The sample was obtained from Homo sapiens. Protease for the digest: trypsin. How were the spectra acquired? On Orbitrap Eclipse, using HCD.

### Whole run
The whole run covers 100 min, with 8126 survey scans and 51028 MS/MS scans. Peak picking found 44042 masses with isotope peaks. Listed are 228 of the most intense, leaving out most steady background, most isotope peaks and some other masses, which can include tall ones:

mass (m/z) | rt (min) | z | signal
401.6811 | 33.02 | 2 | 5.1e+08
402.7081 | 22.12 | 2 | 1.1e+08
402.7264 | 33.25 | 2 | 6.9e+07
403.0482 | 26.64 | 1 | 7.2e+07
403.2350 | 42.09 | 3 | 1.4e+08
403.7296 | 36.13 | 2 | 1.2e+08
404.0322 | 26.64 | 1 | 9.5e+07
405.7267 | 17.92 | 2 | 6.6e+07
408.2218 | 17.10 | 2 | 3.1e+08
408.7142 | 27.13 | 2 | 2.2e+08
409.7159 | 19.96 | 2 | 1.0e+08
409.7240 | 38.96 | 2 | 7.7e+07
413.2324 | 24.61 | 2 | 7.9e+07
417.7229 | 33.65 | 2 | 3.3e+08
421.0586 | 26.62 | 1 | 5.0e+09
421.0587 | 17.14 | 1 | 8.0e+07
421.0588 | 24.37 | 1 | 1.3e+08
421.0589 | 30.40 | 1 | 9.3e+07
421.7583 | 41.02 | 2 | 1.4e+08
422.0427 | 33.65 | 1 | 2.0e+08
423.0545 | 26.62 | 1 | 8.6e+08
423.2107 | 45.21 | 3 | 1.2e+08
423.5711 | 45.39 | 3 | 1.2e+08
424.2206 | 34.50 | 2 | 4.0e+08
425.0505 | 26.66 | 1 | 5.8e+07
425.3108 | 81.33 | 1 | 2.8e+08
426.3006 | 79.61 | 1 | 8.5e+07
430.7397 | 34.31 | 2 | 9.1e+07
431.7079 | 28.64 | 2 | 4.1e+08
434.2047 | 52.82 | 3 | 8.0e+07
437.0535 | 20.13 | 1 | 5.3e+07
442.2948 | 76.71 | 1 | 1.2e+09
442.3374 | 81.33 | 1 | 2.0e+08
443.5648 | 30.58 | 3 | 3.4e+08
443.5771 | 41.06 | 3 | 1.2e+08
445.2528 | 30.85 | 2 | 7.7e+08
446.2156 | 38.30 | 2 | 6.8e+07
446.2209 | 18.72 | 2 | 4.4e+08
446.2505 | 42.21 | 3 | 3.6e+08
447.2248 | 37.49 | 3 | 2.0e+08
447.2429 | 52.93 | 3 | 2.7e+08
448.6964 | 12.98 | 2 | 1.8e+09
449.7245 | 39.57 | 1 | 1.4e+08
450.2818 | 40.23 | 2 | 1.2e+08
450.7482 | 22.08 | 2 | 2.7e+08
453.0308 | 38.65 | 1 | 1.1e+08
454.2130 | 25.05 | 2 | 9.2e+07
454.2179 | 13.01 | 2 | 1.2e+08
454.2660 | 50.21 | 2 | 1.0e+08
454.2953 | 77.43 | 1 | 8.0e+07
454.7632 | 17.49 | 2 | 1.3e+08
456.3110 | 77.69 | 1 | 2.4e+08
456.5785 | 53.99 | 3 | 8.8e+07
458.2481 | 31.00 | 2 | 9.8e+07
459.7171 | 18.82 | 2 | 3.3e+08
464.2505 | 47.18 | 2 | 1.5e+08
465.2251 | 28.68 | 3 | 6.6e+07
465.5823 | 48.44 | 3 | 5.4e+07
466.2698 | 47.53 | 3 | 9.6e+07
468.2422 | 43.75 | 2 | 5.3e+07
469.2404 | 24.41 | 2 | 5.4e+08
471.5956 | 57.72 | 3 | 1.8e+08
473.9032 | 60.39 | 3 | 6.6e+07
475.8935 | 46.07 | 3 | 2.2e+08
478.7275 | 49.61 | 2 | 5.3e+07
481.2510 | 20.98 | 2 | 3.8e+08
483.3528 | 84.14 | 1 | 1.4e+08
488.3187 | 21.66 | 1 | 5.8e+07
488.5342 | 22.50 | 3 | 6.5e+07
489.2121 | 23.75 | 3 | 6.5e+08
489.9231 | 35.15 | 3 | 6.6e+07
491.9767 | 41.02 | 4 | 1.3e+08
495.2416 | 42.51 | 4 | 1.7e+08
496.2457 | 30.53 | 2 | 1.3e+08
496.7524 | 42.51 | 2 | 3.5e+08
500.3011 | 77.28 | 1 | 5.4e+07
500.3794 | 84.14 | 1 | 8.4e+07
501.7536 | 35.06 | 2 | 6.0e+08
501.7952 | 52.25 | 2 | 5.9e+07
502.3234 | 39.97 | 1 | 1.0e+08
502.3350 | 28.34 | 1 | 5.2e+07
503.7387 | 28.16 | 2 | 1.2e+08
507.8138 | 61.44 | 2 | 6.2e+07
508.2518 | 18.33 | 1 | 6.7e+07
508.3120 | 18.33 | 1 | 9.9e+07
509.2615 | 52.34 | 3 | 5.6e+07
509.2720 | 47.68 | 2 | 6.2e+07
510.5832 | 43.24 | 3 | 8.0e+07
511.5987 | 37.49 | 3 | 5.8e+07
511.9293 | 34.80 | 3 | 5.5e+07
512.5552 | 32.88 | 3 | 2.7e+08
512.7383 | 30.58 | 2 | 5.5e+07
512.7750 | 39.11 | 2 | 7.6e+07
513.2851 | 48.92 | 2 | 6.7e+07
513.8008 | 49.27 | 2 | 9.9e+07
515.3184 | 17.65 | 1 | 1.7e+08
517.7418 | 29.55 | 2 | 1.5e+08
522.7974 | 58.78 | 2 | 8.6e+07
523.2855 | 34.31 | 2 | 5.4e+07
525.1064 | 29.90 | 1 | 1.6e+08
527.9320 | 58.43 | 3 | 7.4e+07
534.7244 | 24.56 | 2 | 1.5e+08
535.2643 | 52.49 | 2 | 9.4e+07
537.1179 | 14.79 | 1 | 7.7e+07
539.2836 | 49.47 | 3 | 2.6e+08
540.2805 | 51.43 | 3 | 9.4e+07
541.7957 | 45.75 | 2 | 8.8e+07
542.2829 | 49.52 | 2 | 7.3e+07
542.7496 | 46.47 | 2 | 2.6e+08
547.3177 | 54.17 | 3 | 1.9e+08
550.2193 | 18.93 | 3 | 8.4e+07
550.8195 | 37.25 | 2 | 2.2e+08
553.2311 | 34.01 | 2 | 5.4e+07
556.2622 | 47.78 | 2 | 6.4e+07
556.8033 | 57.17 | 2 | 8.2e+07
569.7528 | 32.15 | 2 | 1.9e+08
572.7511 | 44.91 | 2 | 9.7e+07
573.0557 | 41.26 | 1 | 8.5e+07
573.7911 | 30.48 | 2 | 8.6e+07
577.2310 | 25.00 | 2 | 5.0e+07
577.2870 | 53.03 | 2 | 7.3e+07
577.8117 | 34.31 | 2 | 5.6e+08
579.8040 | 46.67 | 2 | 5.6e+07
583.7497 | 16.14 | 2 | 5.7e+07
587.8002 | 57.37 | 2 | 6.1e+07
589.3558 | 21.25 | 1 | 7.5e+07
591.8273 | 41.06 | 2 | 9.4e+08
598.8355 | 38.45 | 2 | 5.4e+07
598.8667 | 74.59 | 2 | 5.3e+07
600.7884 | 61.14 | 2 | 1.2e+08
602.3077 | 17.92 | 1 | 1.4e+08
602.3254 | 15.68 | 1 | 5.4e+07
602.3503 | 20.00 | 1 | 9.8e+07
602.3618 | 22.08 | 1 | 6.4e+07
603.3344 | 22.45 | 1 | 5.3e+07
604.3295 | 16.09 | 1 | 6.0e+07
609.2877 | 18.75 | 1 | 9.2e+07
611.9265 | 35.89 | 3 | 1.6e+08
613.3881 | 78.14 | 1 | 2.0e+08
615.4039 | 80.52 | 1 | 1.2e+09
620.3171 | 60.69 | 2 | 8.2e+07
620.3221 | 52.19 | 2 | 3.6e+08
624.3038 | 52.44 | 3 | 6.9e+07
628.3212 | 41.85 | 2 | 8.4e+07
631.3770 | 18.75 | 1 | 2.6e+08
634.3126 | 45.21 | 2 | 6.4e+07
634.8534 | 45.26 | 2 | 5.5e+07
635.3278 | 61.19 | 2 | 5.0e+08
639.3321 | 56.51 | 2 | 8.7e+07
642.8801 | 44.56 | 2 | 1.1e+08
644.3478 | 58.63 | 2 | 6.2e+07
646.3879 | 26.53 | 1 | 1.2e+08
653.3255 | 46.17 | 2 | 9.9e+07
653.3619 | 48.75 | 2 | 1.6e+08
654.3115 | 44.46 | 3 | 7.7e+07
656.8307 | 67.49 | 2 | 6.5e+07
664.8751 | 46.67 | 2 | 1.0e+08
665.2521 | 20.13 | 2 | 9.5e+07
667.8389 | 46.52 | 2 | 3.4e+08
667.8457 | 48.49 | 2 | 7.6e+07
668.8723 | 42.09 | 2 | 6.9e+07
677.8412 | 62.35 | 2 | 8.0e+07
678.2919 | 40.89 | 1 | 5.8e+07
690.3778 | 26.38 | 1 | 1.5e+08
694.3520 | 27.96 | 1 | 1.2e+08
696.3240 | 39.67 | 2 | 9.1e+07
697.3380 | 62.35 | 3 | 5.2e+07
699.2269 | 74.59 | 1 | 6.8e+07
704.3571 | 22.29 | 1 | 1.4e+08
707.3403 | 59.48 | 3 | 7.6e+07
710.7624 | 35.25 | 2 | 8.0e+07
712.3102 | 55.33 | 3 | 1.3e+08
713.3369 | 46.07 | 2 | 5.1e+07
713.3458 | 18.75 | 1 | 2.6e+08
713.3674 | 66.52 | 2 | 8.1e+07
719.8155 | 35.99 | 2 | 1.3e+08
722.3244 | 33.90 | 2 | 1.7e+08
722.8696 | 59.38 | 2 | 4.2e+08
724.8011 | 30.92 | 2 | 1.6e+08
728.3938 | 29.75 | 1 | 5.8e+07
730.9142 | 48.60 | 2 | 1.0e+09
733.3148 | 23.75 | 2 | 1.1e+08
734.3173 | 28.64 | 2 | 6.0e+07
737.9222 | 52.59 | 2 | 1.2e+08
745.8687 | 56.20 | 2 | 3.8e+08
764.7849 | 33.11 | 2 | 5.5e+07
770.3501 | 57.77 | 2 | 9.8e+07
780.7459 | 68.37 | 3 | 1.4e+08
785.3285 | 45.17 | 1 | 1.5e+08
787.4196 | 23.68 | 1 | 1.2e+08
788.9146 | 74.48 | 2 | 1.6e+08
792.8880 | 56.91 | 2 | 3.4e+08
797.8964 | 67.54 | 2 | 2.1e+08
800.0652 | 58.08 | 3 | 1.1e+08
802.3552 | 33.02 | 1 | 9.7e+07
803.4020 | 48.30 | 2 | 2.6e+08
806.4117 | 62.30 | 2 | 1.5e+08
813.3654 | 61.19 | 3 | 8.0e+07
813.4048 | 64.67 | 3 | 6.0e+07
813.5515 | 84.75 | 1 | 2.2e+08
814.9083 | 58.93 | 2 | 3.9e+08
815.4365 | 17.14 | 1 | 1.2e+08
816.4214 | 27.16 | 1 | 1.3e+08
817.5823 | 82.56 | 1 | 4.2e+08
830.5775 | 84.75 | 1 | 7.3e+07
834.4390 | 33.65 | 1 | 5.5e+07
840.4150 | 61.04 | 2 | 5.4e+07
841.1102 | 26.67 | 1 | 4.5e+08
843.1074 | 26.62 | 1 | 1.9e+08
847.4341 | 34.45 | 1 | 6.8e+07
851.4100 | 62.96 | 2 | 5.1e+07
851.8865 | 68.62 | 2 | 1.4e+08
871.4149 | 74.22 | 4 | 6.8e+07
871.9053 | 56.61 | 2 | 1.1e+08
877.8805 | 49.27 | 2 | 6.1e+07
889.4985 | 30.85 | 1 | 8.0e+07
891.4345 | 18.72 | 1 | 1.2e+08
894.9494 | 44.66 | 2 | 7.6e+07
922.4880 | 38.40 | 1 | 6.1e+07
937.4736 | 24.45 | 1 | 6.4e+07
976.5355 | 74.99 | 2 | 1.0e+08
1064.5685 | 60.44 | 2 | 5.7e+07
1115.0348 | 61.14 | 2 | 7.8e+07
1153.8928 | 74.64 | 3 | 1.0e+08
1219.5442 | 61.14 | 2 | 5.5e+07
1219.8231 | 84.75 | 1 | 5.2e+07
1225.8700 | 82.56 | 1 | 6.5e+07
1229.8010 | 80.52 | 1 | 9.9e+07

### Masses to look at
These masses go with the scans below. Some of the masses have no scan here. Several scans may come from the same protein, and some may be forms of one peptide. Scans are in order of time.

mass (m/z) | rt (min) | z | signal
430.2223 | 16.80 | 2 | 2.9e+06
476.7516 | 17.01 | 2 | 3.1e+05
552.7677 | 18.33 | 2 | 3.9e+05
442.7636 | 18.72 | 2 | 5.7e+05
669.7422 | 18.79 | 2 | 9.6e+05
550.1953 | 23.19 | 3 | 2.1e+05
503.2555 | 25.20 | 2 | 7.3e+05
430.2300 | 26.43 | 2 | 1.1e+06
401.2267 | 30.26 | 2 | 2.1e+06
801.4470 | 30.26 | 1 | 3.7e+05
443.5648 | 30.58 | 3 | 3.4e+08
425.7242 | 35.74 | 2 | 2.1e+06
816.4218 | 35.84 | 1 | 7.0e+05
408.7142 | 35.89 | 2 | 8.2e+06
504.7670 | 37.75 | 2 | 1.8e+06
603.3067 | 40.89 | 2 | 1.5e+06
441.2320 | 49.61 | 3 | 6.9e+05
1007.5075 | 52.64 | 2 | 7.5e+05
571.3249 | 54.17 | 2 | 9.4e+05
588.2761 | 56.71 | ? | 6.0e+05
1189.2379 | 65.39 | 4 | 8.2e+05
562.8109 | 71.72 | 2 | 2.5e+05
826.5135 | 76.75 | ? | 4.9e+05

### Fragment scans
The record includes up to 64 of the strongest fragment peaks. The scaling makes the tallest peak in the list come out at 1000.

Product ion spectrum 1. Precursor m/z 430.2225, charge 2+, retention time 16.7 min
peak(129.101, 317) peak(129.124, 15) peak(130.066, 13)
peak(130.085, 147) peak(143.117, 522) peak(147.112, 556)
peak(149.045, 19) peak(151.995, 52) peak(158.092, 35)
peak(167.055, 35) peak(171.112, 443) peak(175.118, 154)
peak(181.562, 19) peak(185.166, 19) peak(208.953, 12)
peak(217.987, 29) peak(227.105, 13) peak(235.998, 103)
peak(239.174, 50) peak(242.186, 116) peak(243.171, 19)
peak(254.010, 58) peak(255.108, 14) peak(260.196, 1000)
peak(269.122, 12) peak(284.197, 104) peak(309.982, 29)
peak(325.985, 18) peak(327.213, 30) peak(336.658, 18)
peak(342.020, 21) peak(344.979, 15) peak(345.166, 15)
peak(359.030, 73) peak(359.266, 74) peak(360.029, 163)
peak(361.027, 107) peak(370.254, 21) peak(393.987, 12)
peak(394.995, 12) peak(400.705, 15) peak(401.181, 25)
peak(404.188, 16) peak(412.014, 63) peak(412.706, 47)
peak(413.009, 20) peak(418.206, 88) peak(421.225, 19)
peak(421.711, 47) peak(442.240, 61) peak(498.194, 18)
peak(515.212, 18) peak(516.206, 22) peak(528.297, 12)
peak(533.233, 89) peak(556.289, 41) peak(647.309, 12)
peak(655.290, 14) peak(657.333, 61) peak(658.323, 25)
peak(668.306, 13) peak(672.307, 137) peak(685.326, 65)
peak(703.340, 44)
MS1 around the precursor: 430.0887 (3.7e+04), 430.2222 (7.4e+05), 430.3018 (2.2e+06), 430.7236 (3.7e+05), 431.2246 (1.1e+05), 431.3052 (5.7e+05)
Interpretation: GIRDNER
How sure: 95%
From: Gelsolin (GSN, P06396)
Peak identities: {"a2": 143.117, "b2": 171.112, "y1": 175.118, "y5-NH3": 672.307, "y4": 533.233, "y3": 418.206, "b6": 685.326, "a6": 657.333, "b4": 442.240, "prec-NH3++": 421.711, "b5": 556.289, "y1-NH3": 158.092, "b3": 327.213, "y3-NH3": 401.181, "y4-NH3": 516.206, "y5-NH3++": 336.658, "y4-H2O": 515.212, "y5++": 345.166, "b6-NH3": 668.306}

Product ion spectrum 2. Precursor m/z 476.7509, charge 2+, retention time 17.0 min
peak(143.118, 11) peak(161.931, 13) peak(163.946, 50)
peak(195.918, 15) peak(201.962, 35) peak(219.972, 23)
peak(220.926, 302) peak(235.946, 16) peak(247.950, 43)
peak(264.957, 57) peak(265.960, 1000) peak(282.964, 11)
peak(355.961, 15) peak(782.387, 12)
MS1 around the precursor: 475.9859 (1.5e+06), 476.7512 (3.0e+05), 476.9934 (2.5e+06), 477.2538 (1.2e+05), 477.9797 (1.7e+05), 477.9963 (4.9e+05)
Interpretation: AVVDQQHR
How sure: 60%
Also possible: other [40%]
From: Immunoglobulin superfamily member 10 (IGSF10, Q6WRI0), if the peptide is right
Peak identities: {"y6": 782.387, "a2": 143.118}

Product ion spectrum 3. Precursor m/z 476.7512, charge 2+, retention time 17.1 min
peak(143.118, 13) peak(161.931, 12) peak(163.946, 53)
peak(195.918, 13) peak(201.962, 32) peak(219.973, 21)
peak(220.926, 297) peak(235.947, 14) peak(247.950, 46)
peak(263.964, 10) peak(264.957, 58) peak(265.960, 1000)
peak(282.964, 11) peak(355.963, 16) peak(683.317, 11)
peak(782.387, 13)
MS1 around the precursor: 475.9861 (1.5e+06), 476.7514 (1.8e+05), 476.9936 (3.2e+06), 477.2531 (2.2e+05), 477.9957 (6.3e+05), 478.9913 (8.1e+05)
Interpretation: AVVDQQHR
How sure: 90%
From: Immunoglobulin superfamily member 10 (IGSF10, Q6WRI0)
Peak identities: {"y6": 782.387, "a2": 143.118, "y5": 683.317}

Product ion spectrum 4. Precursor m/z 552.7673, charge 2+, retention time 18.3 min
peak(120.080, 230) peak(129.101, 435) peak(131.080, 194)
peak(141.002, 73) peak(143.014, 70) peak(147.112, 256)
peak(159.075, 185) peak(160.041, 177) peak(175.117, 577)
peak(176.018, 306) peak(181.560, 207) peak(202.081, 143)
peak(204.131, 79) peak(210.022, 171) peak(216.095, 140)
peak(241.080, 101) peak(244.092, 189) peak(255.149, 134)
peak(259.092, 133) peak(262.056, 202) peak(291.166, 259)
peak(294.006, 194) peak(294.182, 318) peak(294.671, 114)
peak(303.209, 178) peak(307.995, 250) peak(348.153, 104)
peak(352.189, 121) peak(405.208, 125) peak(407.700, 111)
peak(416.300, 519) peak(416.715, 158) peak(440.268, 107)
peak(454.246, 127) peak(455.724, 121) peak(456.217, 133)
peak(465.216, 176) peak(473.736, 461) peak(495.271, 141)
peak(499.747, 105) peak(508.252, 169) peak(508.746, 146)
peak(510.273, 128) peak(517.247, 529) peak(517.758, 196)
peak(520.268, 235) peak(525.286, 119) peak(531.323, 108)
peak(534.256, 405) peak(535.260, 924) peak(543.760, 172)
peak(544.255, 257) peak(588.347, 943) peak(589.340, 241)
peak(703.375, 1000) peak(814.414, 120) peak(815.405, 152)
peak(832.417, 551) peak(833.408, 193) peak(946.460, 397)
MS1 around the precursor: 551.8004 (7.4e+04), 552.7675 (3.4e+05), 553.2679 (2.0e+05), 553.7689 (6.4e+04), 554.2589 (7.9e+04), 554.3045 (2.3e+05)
Interpretation: ASNEDGDIKR
How sure: 99%
From: SUMO-activating enzyme subunit 2 (UBA2, Q9UBT2)
Peak identities: {"y6": 703.375, "y5": 588.347, "y1": 175.117, "y7": 832.417, "y9++": 517.247, "y3": 416.300, "y8++": 473.736, "y8": 946.460, "prec-NH3++": 544.255, "a2": 131.080, "internal-NE": 244.092, "b2": 159.075, "y2": 303.209, "y8-NH3++": 465.216, "prec-H2O++": 543.760, "y9-H2O++": 508.252, "y7++": 416.715, "y7-NH3": 815.405, "internal-SN": 202.081, "y6++": 352.189, "y7-H2O": 814.414, "y7-H2O++": 407.700, "y4": 531.323}

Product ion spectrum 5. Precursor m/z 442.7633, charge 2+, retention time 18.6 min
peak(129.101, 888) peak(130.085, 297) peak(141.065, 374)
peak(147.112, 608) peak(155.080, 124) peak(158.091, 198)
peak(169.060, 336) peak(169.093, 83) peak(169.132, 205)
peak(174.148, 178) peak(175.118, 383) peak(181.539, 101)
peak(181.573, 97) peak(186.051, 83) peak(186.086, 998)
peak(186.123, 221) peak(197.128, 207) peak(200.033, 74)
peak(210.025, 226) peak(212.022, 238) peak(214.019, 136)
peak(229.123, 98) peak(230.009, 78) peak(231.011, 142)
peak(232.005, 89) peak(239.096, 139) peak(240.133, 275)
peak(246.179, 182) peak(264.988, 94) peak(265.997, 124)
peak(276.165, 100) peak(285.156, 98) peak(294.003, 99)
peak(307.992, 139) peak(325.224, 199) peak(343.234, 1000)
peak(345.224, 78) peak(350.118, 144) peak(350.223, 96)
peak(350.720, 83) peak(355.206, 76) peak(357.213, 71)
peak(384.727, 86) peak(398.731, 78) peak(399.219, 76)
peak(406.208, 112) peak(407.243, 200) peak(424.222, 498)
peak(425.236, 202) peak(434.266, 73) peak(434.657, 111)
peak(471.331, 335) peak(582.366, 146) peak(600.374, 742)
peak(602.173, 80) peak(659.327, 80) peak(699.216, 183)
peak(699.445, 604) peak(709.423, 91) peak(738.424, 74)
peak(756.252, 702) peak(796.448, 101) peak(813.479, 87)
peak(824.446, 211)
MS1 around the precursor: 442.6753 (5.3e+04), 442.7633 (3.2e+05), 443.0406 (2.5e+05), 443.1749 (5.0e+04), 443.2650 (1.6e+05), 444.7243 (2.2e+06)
Interpretation: ANVEKPVK
How sure: 99%
From: Golgi reassembly-stacking protein 2 (GORASP2, Q9H8Y8) (or a close relative)
Peak identities: {"y3": 343.234, "b2": 186.086, "y1-H2O": 129.101, "y5": 600.374, "y1": 147.112, "y6": 699.445, "b2-NH3": 169.060, "y4": 471.331, "y1-NH3": 130.085, "internal-PV": 197.128, "internal-PV-CO": 169.132, "y7++": 407.243, "y3-H2O": 325.224, "a2": 158.091, "y2": 246.179, "y5-H2O": 582.366, "y7-NH3": 796.448, "b3": 285.156, "y6++": 350.223, "y7": 813.479, "y7-NH3++": 398.731, "b7": 738.424, "internal-VEK": 357.213}

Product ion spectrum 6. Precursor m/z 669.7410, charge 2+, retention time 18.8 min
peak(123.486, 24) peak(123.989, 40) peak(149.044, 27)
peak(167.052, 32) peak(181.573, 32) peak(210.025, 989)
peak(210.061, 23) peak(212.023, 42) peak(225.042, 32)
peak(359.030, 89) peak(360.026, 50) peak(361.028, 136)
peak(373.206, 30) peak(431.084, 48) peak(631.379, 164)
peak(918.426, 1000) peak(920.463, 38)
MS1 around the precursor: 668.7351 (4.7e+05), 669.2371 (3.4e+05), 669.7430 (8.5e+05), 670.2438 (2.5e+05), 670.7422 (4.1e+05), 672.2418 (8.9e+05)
Interpretation: unassigned

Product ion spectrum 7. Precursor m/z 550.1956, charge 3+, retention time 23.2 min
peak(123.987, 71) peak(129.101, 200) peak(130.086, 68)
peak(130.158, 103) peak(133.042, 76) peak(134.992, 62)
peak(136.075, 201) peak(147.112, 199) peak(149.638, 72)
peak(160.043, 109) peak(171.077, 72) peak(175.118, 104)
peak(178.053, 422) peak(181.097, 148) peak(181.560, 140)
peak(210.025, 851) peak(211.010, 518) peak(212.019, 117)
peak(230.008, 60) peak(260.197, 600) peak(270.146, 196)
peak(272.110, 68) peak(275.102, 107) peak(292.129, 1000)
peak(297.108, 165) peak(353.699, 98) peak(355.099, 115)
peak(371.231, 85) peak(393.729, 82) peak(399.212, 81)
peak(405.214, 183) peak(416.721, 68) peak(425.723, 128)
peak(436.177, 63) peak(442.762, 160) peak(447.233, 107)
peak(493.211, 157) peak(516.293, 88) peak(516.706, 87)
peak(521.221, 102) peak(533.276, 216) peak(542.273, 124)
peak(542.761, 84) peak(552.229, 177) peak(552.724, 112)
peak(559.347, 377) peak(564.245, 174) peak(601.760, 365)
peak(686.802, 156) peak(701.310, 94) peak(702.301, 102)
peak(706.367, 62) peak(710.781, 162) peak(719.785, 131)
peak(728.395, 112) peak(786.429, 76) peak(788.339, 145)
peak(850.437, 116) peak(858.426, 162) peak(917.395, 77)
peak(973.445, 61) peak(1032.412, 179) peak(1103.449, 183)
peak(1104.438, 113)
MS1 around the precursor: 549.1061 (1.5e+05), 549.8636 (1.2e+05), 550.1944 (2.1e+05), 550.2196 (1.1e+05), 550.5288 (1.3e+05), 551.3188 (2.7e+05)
Interpretation: not identified

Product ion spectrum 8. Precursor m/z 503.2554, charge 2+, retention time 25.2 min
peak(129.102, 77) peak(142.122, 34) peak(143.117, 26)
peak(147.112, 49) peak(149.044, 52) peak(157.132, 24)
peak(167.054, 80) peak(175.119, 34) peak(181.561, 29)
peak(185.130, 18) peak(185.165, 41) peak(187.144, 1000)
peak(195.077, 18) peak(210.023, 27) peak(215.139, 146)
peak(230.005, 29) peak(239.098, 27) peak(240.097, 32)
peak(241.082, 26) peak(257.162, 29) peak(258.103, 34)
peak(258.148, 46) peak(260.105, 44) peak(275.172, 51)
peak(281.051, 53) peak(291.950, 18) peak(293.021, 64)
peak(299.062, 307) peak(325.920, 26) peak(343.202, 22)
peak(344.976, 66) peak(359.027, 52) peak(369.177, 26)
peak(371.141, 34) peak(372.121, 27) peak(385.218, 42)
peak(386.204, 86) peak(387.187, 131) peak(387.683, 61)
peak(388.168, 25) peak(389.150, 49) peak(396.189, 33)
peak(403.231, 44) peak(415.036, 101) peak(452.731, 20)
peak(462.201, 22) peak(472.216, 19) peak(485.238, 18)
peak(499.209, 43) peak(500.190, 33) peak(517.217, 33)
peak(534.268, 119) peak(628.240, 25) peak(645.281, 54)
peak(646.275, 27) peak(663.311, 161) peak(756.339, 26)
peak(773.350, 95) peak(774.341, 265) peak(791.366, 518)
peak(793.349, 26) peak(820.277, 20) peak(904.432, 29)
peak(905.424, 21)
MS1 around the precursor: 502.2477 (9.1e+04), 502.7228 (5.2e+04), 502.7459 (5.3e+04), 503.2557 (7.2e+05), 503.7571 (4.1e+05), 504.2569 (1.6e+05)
Interpretation: TIQEMQQK
How sure: 99%
From: Alpha-actinin-4 (ACTN4, O43707)
Peak identities: {"a2": 187.144, "y6": 791.366, "y6-NH3": 774.341, "y5": 663.311, "b2": 215.139, "y6-H2O++": 387.187, "y4": 534.268, "y6-H2O": 773.350, "y3-NH3": 386.204, "y1-H2O": 129.102, "y6-NH3++": 387.683, "y2": 275.172, "internal-QEM": 389.150, "y1": 147.112, "y2-NH3": 258.148, "y3": 403.231, "internal-MQ": 260.105, "y3-H2O": 385.218, "y6++": 396.189, "y2-H2O": 257.162, "y5-NH3": 646.275, "b3": 343.202, "y7++": 452.731}

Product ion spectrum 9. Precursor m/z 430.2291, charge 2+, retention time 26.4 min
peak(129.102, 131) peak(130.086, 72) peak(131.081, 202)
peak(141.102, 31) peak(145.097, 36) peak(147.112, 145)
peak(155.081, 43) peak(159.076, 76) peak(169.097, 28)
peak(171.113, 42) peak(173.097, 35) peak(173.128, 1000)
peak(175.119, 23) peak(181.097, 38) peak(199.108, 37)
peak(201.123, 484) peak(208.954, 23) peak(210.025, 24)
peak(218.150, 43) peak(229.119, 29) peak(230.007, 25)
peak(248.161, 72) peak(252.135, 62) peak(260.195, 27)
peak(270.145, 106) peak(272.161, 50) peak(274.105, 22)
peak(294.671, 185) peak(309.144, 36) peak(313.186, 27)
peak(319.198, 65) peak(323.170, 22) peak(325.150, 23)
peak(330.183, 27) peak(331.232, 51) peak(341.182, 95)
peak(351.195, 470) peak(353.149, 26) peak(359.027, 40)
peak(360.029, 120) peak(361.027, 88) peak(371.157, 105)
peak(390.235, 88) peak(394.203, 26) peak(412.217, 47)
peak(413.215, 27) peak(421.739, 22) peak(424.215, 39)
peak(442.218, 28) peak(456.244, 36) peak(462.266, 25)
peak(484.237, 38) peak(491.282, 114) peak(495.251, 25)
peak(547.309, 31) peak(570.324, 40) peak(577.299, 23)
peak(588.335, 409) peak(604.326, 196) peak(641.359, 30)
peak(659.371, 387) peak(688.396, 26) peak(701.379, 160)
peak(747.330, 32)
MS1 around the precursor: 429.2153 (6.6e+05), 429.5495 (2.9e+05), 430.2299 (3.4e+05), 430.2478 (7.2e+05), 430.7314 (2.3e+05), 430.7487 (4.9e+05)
Interpretation: SAPGTDLAK
How sure: 99%
From: Keratin, type I cytoskeletal 19 (KRT19, P08727) (or a close relative)
Peak identities: {"y2-NH3": 201.123, "y7++": 351.195, "a2": 131.081, "y6": 604.326, "y7": 701.379, "y1": 147.112, "y1-H2O": 129.102, "internal-PGTD": 371.157, "b2": 159.076, "y1-NH3": 130.086, "y3": 331.232, "y2": 218.150, "internal-PGTDL": 484.237, "y5": 547.309, "internal-GTD": 274.105}

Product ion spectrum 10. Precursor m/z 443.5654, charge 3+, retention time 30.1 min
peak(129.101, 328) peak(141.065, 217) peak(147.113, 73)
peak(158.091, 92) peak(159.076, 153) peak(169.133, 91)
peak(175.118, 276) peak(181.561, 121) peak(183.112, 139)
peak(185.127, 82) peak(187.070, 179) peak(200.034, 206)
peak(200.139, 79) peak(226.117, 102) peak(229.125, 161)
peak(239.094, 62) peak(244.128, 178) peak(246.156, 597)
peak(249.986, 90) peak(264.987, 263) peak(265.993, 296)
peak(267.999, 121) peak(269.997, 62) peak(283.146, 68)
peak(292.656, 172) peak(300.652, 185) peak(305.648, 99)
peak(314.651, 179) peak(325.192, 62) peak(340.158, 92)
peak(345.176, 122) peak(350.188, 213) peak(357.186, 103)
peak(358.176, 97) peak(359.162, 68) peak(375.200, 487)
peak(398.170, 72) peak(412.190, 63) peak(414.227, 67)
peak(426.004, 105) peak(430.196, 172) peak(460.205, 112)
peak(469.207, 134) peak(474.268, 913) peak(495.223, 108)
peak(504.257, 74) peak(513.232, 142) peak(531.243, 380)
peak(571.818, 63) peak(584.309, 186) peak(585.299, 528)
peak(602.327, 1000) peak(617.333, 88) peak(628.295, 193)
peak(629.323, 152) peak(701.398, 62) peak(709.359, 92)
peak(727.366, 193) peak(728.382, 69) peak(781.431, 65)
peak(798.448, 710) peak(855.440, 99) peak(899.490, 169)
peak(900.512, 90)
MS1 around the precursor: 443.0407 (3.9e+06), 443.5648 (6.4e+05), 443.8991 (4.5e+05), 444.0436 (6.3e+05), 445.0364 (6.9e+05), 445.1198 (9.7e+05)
Interpretation: not identified

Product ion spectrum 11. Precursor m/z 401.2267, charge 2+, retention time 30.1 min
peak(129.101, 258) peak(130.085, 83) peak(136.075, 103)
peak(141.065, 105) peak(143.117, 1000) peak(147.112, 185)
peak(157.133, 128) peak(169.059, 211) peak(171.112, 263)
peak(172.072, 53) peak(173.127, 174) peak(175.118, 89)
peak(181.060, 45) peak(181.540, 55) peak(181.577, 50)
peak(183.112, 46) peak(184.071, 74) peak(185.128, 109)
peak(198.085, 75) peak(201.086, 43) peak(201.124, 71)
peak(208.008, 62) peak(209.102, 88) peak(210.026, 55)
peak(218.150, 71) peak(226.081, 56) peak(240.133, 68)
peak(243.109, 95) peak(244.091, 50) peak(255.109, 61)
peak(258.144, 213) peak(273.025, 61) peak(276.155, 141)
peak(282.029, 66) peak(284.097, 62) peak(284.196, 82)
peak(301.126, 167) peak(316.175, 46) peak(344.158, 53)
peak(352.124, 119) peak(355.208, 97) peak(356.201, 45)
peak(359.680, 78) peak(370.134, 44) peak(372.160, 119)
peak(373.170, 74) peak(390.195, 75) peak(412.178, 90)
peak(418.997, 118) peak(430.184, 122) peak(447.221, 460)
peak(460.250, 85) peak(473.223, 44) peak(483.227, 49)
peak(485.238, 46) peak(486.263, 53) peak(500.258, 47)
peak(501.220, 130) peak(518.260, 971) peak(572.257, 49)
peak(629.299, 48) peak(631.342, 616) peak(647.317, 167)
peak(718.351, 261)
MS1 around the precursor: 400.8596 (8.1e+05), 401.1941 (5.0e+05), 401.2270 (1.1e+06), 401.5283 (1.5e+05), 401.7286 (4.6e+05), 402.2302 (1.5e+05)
Interpretation: GLLAGNEK
How sure: 99%
From: Keratin, type I cytoskeletal 19 (KRT19, P08727) (or a close relative)
Peak identities: {"a2": 143.117, "y5": 518.260, "y6": 631.342, "y4": 447.221, "b2": 171.112, "y1-H2O": 129.101, "y2-H2O": 258.144, "y1": 147.112, "y2": 276.155, "internal-LA-CO": 157.133, "internal-LA": 185.128, "internal-AGN": 243.109, "y1-NH3": 130.085, "b3": 284.196, "y3": 390.195, "y3-NH3": 373.170, "internal-NE-H2O": 226.081, "internal-GN": 172.072, "internal-NE": 244.091, "y6++": 316.175}

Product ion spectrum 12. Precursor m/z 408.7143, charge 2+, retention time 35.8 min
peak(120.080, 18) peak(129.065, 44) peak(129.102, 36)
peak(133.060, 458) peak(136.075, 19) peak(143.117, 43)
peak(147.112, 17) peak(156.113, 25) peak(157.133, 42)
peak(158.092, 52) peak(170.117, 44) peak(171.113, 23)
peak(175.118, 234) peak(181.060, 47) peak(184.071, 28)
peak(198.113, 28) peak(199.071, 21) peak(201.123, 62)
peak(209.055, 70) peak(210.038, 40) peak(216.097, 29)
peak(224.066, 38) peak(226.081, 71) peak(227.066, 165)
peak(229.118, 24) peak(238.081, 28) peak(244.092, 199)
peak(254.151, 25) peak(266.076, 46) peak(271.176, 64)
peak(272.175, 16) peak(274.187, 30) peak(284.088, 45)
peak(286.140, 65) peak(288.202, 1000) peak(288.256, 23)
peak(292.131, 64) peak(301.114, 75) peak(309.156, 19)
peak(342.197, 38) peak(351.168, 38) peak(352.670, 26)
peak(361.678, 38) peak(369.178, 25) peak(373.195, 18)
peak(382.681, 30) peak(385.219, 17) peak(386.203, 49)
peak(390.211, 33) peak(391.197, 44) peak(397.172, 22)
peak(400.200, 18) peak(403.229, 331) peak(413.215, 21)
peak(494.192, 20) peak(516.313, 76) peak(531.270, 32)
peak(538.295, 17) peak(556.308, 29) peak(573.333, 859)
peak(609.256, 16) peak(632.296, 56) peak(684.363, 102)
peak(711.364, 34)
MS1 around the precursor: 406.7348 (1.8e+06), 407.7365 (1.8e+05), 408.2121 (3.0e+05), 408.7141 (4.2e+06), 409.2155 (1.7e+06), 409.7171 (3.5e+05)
Interpretation: NEGIEVR
How sure: 99%
From: NAD kinase 2, mitochondrial (NADK2, Q4G0N4)
Peak identities: {"y5": 573.333, "y3": 403.229, "y1": 175.118, "b2": 244.092, "b2-NH3": 227.066, "y6-H2O": 684.363, "y4": 516.313, "b3": 301.114, "b2-H2O": 226.081, "internal-EV-CO": 201.123, "y1-NH3": 158.092, "y3-NH3": 386.203, "b3-NH3": 284.088, "internal-GI-CO": 143.117, "y2": 274.187, "y5-NH3": 556.308, "a2": 216.097, "internal-EV": 229.118, "internal-GI": 171.113, "b4-NH3": 397.172, "prec-NH3++": 400.200, "y3-H2O": 385.219}

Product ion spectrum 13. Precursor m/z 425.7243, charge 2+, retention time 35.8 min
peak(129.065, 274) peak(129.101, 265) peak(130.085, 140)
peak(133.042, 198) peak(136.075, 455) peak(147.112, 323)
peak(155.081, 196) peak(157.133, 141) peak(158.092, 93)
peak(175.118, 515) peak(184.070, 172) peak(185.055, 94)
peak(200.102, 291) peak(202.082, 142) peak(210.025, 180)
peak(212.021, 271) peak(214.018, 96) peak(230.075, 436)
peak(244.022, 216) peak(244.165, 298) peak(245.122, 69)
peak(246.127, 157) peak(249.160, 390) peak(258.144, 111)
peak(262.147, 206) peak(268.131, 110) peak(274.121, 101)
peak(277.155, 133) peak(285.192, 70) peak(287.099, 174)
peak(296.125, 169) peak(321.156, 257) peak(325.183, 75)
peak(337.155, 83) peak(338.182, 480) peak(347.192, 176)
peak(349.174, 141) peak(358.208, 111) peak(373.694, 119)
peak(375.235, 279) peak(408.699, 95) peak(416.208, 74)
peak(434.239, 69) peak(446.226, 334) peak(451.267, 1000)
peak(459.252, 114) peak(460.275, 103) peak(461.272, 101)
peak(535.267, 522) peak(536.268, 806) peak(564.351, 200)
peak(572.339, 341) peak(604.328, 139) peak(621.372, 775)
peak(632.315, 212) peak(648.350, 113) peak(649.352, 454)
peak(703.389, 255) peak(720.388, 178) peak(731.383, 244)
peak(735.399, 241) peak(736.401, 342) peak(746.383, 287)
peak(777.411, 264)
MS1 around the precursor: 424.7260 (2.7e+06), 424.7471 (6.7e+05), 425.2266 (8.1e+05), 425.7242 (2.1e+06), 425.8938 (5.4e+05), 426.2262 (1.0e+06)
Interpretation: NDGIIYR
How sure: 99%
From: Adhesion G-protein coupled receptor G6 (ADGRG6, Q86SQ4)
Peak identities: {"y3": 451.267, "y5": 621.372, "y1": 175.118, "y2": 338.182, "immonium Y": 136.075, "b2": 230.075, "y6": 736.401, "y2-NH3": 321.156, "y4": 564.351, "b3": 287.099, "a2": 202.082, "y1-NH3": 158.092, "y3-NH3": 434.239}
Apparently also in the isolation window: AGALC[Carbamidomethyl]LSR (2+, m/z 424.23): b2 129.065, b3 200.102, y3 375.235, y4 535.267, y5 648.350

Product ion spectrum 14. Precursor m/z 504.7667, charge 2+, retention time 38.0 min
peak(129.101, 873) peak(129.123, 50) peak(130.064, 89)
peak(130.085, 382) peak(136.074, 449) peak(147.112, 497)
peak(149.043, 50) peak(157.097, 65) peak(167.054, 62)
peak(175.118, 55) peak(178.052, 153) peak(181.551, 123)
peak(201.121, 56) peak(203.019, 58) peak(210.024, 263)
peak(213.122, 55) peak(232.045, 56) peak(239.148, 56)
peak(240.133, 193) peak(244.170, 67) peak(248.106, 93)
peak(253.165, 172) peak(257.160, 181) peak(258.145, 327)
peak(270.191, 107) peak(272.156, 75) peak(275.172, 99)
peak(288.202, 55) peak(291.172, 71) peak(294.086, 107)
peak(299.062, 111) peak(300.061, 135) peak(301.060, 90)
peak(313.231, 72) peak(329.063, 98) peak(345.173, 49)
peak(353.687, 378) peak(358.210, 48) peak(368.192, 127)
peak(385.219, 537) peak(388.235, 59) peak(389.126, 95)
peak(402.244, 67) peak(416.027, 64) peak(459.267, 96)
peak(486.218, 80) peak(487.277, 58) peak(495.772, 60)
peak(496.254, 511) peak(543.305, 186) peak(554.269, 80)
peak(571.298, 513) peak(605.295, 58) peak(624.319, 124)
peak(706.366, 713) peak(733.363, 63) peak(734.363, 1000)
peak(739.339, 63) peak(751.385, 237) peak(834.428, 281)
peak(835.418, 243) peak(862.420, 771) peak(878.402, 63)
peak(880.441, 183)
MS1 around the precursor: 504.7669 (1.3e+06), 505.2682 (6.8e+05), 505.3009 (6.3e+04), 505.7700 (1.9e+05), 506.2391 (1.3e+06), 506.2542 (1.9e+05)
Interpretation: IRDWYQK
How sure: 98%
From: Keratin, type I cytoskeletal 19 (KRT19, P08727) (or a close relative)
Peak identities: {"b5": 734.363, "y1-H2O": 129.101, "b6": 862.420, "a5": 706.366, "b3": 385.219, "b4": 571.298, "prec-NH3++": 496.254, "y1": 147.112, "immonium Y": 136.074, "y1-NH3": 130.085, "y2-NH3": 258.145, "a6": 834.428, "a4": 543.305, "y2-H2O": 257.160, "b2-NH3": 253.165, "b3-NH3": 368.192, "y4": 624.319, "b2": 270.191, "y2": 275.172, "b4-NH3": 554.269, "y6-NH3": 878.402, "y5": 739.339}

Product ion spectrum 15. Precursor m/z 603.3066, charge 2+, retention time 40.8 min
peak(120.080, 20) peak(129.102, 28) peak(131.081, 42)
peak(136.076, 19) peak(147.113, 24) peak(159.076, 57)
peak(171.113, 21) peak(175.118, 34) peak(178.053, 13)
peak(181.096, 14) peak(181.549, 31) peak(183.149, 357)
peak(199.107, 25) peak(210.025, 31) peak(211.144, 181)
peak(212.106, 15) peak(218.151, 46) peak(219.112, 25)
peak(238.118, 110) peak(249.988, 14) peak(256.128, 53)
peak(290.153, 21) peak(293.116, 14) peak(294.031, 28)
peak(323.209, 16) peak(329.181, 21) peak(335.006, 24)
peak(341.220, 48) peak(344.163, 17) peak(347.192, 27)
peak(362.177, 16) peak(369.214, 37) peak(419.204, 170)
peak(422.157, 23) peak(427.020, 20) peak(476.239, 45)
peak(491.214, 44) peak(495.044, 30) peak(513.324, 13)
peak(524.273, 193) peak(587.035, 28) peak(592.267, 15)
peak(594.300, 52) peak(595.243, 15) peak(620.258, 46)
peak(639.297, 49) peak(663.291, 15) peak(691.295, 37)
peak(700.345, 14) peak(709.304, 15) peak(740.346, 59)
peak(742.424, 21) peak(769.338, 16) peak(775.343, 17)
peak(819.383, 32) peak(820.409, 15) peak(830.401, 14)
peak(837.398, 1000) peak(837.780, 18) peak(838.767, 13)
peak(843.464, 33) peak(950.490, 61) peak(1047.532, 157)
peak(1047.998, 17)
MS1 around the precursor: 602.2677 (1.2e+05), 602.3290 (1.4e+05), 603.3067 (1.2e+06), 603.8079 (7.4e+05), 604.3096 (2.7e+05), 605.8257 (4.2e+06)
Interpretation: GTPLPTYEEAK
How sure: 99%
From: Serine protease 23 (PRSS23, O95084)
Peak identities: {"y7": 837.398, "internal-PL-CO": 183.149, "y9++": 524.273, "internal-PL": 211.144, "y7++": 419.204, "y9": 1047.532, "b3-H2O": 238.118, "y8": 950.490, "y6": 740.346, "b2": 159.076, "b3": 256.128, "prec-H2O++": 594.300, "y5": 639.297, "a4": 341.220, "internal-PTYEE": 620.258, "y2": 218.151, "y4": 476.239, "internal-PTYE": 491.214, "a2": 131.081, "b4": 369.214, "internal-PTYEEA": 691.295, "y7-H2O": 819.383, "y1-H2O": 129.102, "y3": 347.192, "internal-TP": 199.107, "y1": 147.113, "internal-YEE": 422.157, "y3-H2O": 329.181, "internal-TP-CO": 171.113, "immonium Y": 136.076, "internal-TP-H2O": 181.096, "internal-YE": 293.116}

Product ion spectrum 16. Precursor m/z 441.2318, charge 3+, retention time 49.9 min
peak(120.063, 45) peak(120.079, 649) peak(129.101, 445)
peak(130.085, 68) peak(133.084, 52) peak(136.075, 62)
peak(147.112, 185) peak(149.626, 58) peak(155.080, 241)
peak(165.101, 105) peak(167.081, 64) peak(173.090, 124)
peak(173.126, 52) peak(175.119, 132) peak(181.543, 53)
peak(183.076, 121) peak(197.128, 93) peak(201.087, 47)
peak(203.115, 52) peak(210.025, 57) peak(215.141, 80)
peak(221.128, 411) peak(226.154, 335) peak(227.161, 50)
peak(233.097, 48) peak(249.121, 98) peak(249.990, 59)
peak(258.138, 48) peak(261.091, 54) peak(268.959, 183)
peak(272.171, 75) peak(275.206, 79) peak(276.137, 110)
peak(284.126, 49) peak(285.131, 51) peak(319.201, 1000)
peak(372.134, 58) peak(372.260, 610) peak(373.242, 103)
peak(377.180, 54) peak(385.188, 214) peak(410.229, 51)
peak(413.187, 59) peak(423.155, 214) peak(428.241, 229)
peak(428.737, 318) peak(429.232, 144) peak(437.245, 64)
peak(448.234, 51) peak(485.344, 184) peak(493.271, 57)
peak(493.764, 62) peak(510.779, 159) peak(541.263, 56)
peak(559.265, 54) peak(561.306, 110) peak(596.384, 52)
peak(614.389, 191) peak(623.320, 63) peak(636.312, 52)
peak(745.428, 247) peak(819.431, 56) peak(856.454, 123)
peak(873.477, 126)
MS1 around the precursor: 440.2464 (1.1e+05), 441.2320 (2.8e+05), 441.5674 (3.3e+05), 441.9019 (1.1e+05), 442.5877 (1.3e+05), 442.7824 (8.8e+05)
Interpretation: EATFQMELPKK
How sure: 99%
From: Inter-alpha-trypsin inhibitor heavy chain H4 (ITIH4, Q3T052, Bos taurus), a common contaminant
Peak identities: {"immonium F": 120.079, "y3": 372.260, "y1-H2O": 129.101, "internal-PK": 226.154, "y7-NH3++": 428.737, "y6": 745.428, "y7-H2O++": 428.241, "y5": 614.389, "y1": 147.112, "y4": 485.344, "y8++": 510.779, "y7": 873.477, "a2": 173.090, "y7-NH3": 856.454, "b2-H2O": 183.076, "y9++": 561.306, "y2": 275.206, "y1-NH3": 130.085, "y7++": 437.245, "internal-TFQ": 377.180, "internal-ME": 261.091, "y5-H2O": 596.384, "b3-H2O": 284.126, "internal-ME-CO": 233.097, "b2": 201.087}

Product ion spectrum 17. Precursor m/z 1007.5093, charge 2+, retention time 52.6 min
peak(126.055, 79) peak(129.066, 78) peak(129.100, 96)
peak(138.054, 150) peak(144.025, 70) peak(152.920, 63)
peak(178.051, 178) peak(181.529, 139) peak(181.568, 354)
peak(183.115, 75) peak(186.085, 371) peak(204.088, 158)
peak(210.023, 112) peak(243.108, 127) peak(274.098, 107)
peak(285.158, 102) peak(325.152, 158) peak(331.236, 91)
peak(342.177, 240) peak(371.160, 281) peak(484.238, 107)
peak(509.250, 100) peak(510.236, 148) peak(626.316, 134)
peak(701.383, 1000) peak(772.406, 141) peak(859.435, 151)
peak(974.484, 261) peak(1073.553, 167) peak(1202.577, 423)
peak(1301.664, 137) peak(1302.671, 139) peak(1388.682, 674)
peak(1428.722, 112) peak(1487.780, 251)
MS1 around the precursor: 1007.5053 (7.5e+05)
Relative to scan 9, the neutral mass is about 1154.56 Da heavier. Shared peaks include scan 9's y3 and y7. Shifted by that mass: that scan's y1 to 1301.664 (y13 here).
Interpretation: GQVGGQVSVEVDSAPGTDLAK
How sure: 99%
From: Keratin, type I cytoskeletal 19 (KRT19, P08727) (or a close relative)
Peak identities: {"y7": 701.383, "y14": 1388.682, "y12": 1202.577, "b2": 186.085, "y10": 974.484, "y15": 1487.780, "b4": 342.177, "y11": 1073.553, "b4-NH3": 325.152, "y9": 859.435, "b6-NH3": 510.236, "y8": 772.406, "y13 13C": 1302.671, "y13": 1301.664, "b7": 626.316, "internal-GGQ": 243.108, "internal-PGTDL": 484.238, "b3": 285.158, "b6-H2O": 509.250, "y1-H2O": 129.100, "y3": 331.236}

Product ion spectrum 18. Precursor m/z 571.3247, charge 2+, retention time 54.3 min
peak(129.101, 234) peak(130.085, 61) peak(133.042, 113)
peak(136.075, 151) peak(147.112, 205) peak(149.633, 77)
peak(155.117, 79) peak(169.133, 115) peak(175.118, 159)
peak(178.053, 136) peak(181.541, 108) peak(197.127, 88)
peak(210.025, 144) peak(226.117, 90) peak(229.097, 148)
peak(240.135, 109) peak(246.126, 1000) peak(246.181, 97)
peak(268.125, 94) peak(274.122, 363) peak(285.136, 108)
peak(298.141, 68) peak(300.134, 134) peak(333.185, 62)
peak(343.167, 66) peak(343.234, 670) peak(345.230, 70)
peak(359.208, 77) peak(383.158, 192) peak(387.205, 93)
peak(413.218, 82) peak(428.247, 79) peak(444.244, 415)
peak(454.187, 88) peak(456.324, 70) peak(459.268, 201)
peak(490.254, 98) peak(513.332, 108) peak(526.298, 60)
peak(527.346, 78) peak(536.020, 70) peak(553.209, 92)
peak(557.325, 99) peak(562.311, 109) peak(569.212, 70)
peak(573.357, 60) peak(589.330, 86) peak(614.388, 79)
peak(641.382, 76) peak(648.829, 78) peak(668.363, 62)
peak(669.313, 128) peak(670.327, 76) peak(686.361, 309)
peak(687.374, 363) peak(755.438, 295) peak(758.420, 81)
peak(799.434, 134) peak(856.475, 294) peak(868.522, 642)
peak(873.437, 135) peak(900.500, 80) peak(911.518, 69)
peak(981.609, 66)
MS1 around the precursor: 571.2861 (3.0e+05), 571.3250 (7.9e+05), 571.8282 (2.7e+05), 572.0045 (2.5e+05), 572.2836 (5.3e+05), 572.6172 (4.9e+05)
Interpretation: C[Carbamidomethyl]LLNNALPVK
How sure: 99%
From: Adhesion G-protein coupled receptor G6 (ADGRG6, Q86SQ4)
Peak identities: {"a2": 246.126, "y3": 343.234, "y8": 868.522, "b2": 274.122, "y7": 755.438, "y1-H2O": 129.101, "y1": 147.112, "internal-PV-CO": 169.133, "a1": 133.042, "prec-H2O++": 562.311, "y2": 246.181, "b3": 387.205, "internal-PV": 197.127, "y5": 527.346, "a3": 359.208, "y4": 456.324, "y9": 981.609, "y1-NH3": 130.085}

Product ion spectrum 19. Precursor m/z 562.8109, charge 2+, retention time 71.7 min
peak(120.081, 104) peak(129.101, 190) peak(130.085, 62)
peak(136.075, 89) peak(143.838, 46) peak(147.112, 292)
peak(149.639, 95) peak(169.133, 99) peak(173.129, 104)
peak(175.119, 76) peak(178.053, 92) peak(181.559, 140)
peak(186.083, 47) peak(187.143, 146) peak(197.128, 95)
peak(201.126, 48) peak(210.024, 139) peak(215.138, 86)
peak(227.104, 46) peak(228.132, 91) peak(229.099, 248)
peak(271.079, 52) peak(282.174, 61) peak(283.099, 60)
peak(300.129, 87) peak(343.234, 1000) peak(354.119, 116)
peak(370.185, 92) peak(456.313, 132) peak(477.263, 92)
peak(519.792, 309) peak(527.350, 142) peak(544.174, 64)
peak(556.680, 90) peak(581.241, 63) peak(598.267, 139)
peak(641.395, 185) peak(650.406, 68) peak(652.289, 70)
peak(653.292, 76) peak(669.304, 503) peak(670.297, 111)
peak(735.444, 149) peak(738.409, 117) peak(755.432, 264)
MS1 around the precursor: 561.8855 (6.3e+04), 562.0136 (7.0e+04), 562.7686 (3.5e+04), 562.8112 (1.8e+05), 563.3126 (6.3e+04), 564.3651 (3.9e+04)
Against scan 18, this peptide measures about 17.03 Da lighter. The peaks in common include scan 18's y1, y3, y4, y5 and y7. Moved by the same mass: scan 18's b3 to 370.185.
Interpretation: C[Pyro-carbamidomethyl]LLNNALPVK
How sure: 70%
Also possible: other [30%]
From: Adhesion G-protein coupled receptor G6 (ADGRG6, Q86SQ4), if the peptide is right
Peak identities: {"y3": 343.234, "b6": 669.304, "y1": 147.112, "y7": 755.432, "a2": 229.099, "y1-H2O": 129.101, "y6": 641.395, "y5": 527.350, "b5": 598.267, "y4": 456.313, "y7-NH3": 738.409, "internal-PV-CO": 169.133, "internal-PV": 197.128, "b3": 370.185, "internal-LN": 228.132, "internal-NNA": 300.129, "b6-NH3": 652.289, "b5-NH3": 581.241, "y1-NH3": 130.085}

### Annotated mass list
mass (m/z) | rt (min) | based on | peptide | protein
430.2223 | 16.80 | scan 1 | GIRDNER | GSN
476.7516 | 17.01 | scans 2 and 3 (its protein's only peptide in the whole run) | AVVDQQHR | IGSF10 (rests on one peptide)
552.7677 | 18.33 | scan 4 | ASNEDGDIKR | UBA2
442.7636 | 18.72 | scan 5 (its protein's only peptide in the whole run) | ANVEKPVK | GORASP2 (or a close relative) (rests on one peptide)
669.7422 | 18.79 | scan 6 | unlabelled | -
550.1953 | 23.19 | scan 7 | unlabelled | -
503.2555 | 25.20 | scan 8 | TIQEMQQK | ACTN4
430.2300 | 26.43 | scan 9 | SAPGTDLAK | KRT19 (or a close relative)
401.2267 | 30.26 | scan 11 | GLLAGNEK | KRT19 (or a close relative)
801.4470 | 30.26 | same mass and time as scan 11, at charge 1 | GLLAGNEK | KRT19 (or a close relative)
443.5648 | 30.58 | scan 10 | unlabelled | -
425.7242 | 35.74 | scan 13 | NDGIIYR | ADGRG6
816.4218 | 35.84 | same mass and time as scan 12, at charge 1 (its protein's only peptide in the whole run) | NEGIEVR | NADK2 (rests on one peptide)
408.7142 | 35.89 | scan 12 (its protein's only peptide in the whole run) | NEGIEVR | NADK2 (rests on one peptide)
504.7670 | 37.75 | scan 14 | IRDWYQK | KRT19 (or a close relative)
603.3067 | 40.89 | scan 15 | GTPLPTYEEAK | PRSS23
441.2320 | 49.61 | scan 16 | EATFQMELPKK | ITIH4 of Bos taurus, a contaminant
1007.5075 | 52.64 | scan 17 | GQVGGQVSVEVDSAPGTDLAK | KRT19 (or a close relative)
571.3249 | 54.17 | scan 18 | C[Carbamidomethyl]LLNNALPVK | ADGRG6
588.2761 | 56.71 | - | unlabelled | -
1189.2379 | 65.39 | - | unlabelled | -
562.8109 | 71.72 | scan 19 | C[Pyro-carbamidomethyl]LLNNALPVK (uncertain) | ADGRG6, if the peptide is right
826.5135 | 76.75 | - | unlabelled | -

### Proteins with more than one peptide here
- Scans 9, 11, 14 and 17: 4 peptides of Keratin, type I cytoskeletal 19 (KRT19, P08727). These scans cover residues 74-81, 112-118 and 227-247 of its 400 residues.
- Scans 13 and 18: 2 peptides of Adhesion G-protein coupled receptor G6 (ADGRG6, Q86SQ4). These scans cover residues 231-240 and 407-413 of its 1221 residues. Scan 19 may belong here too.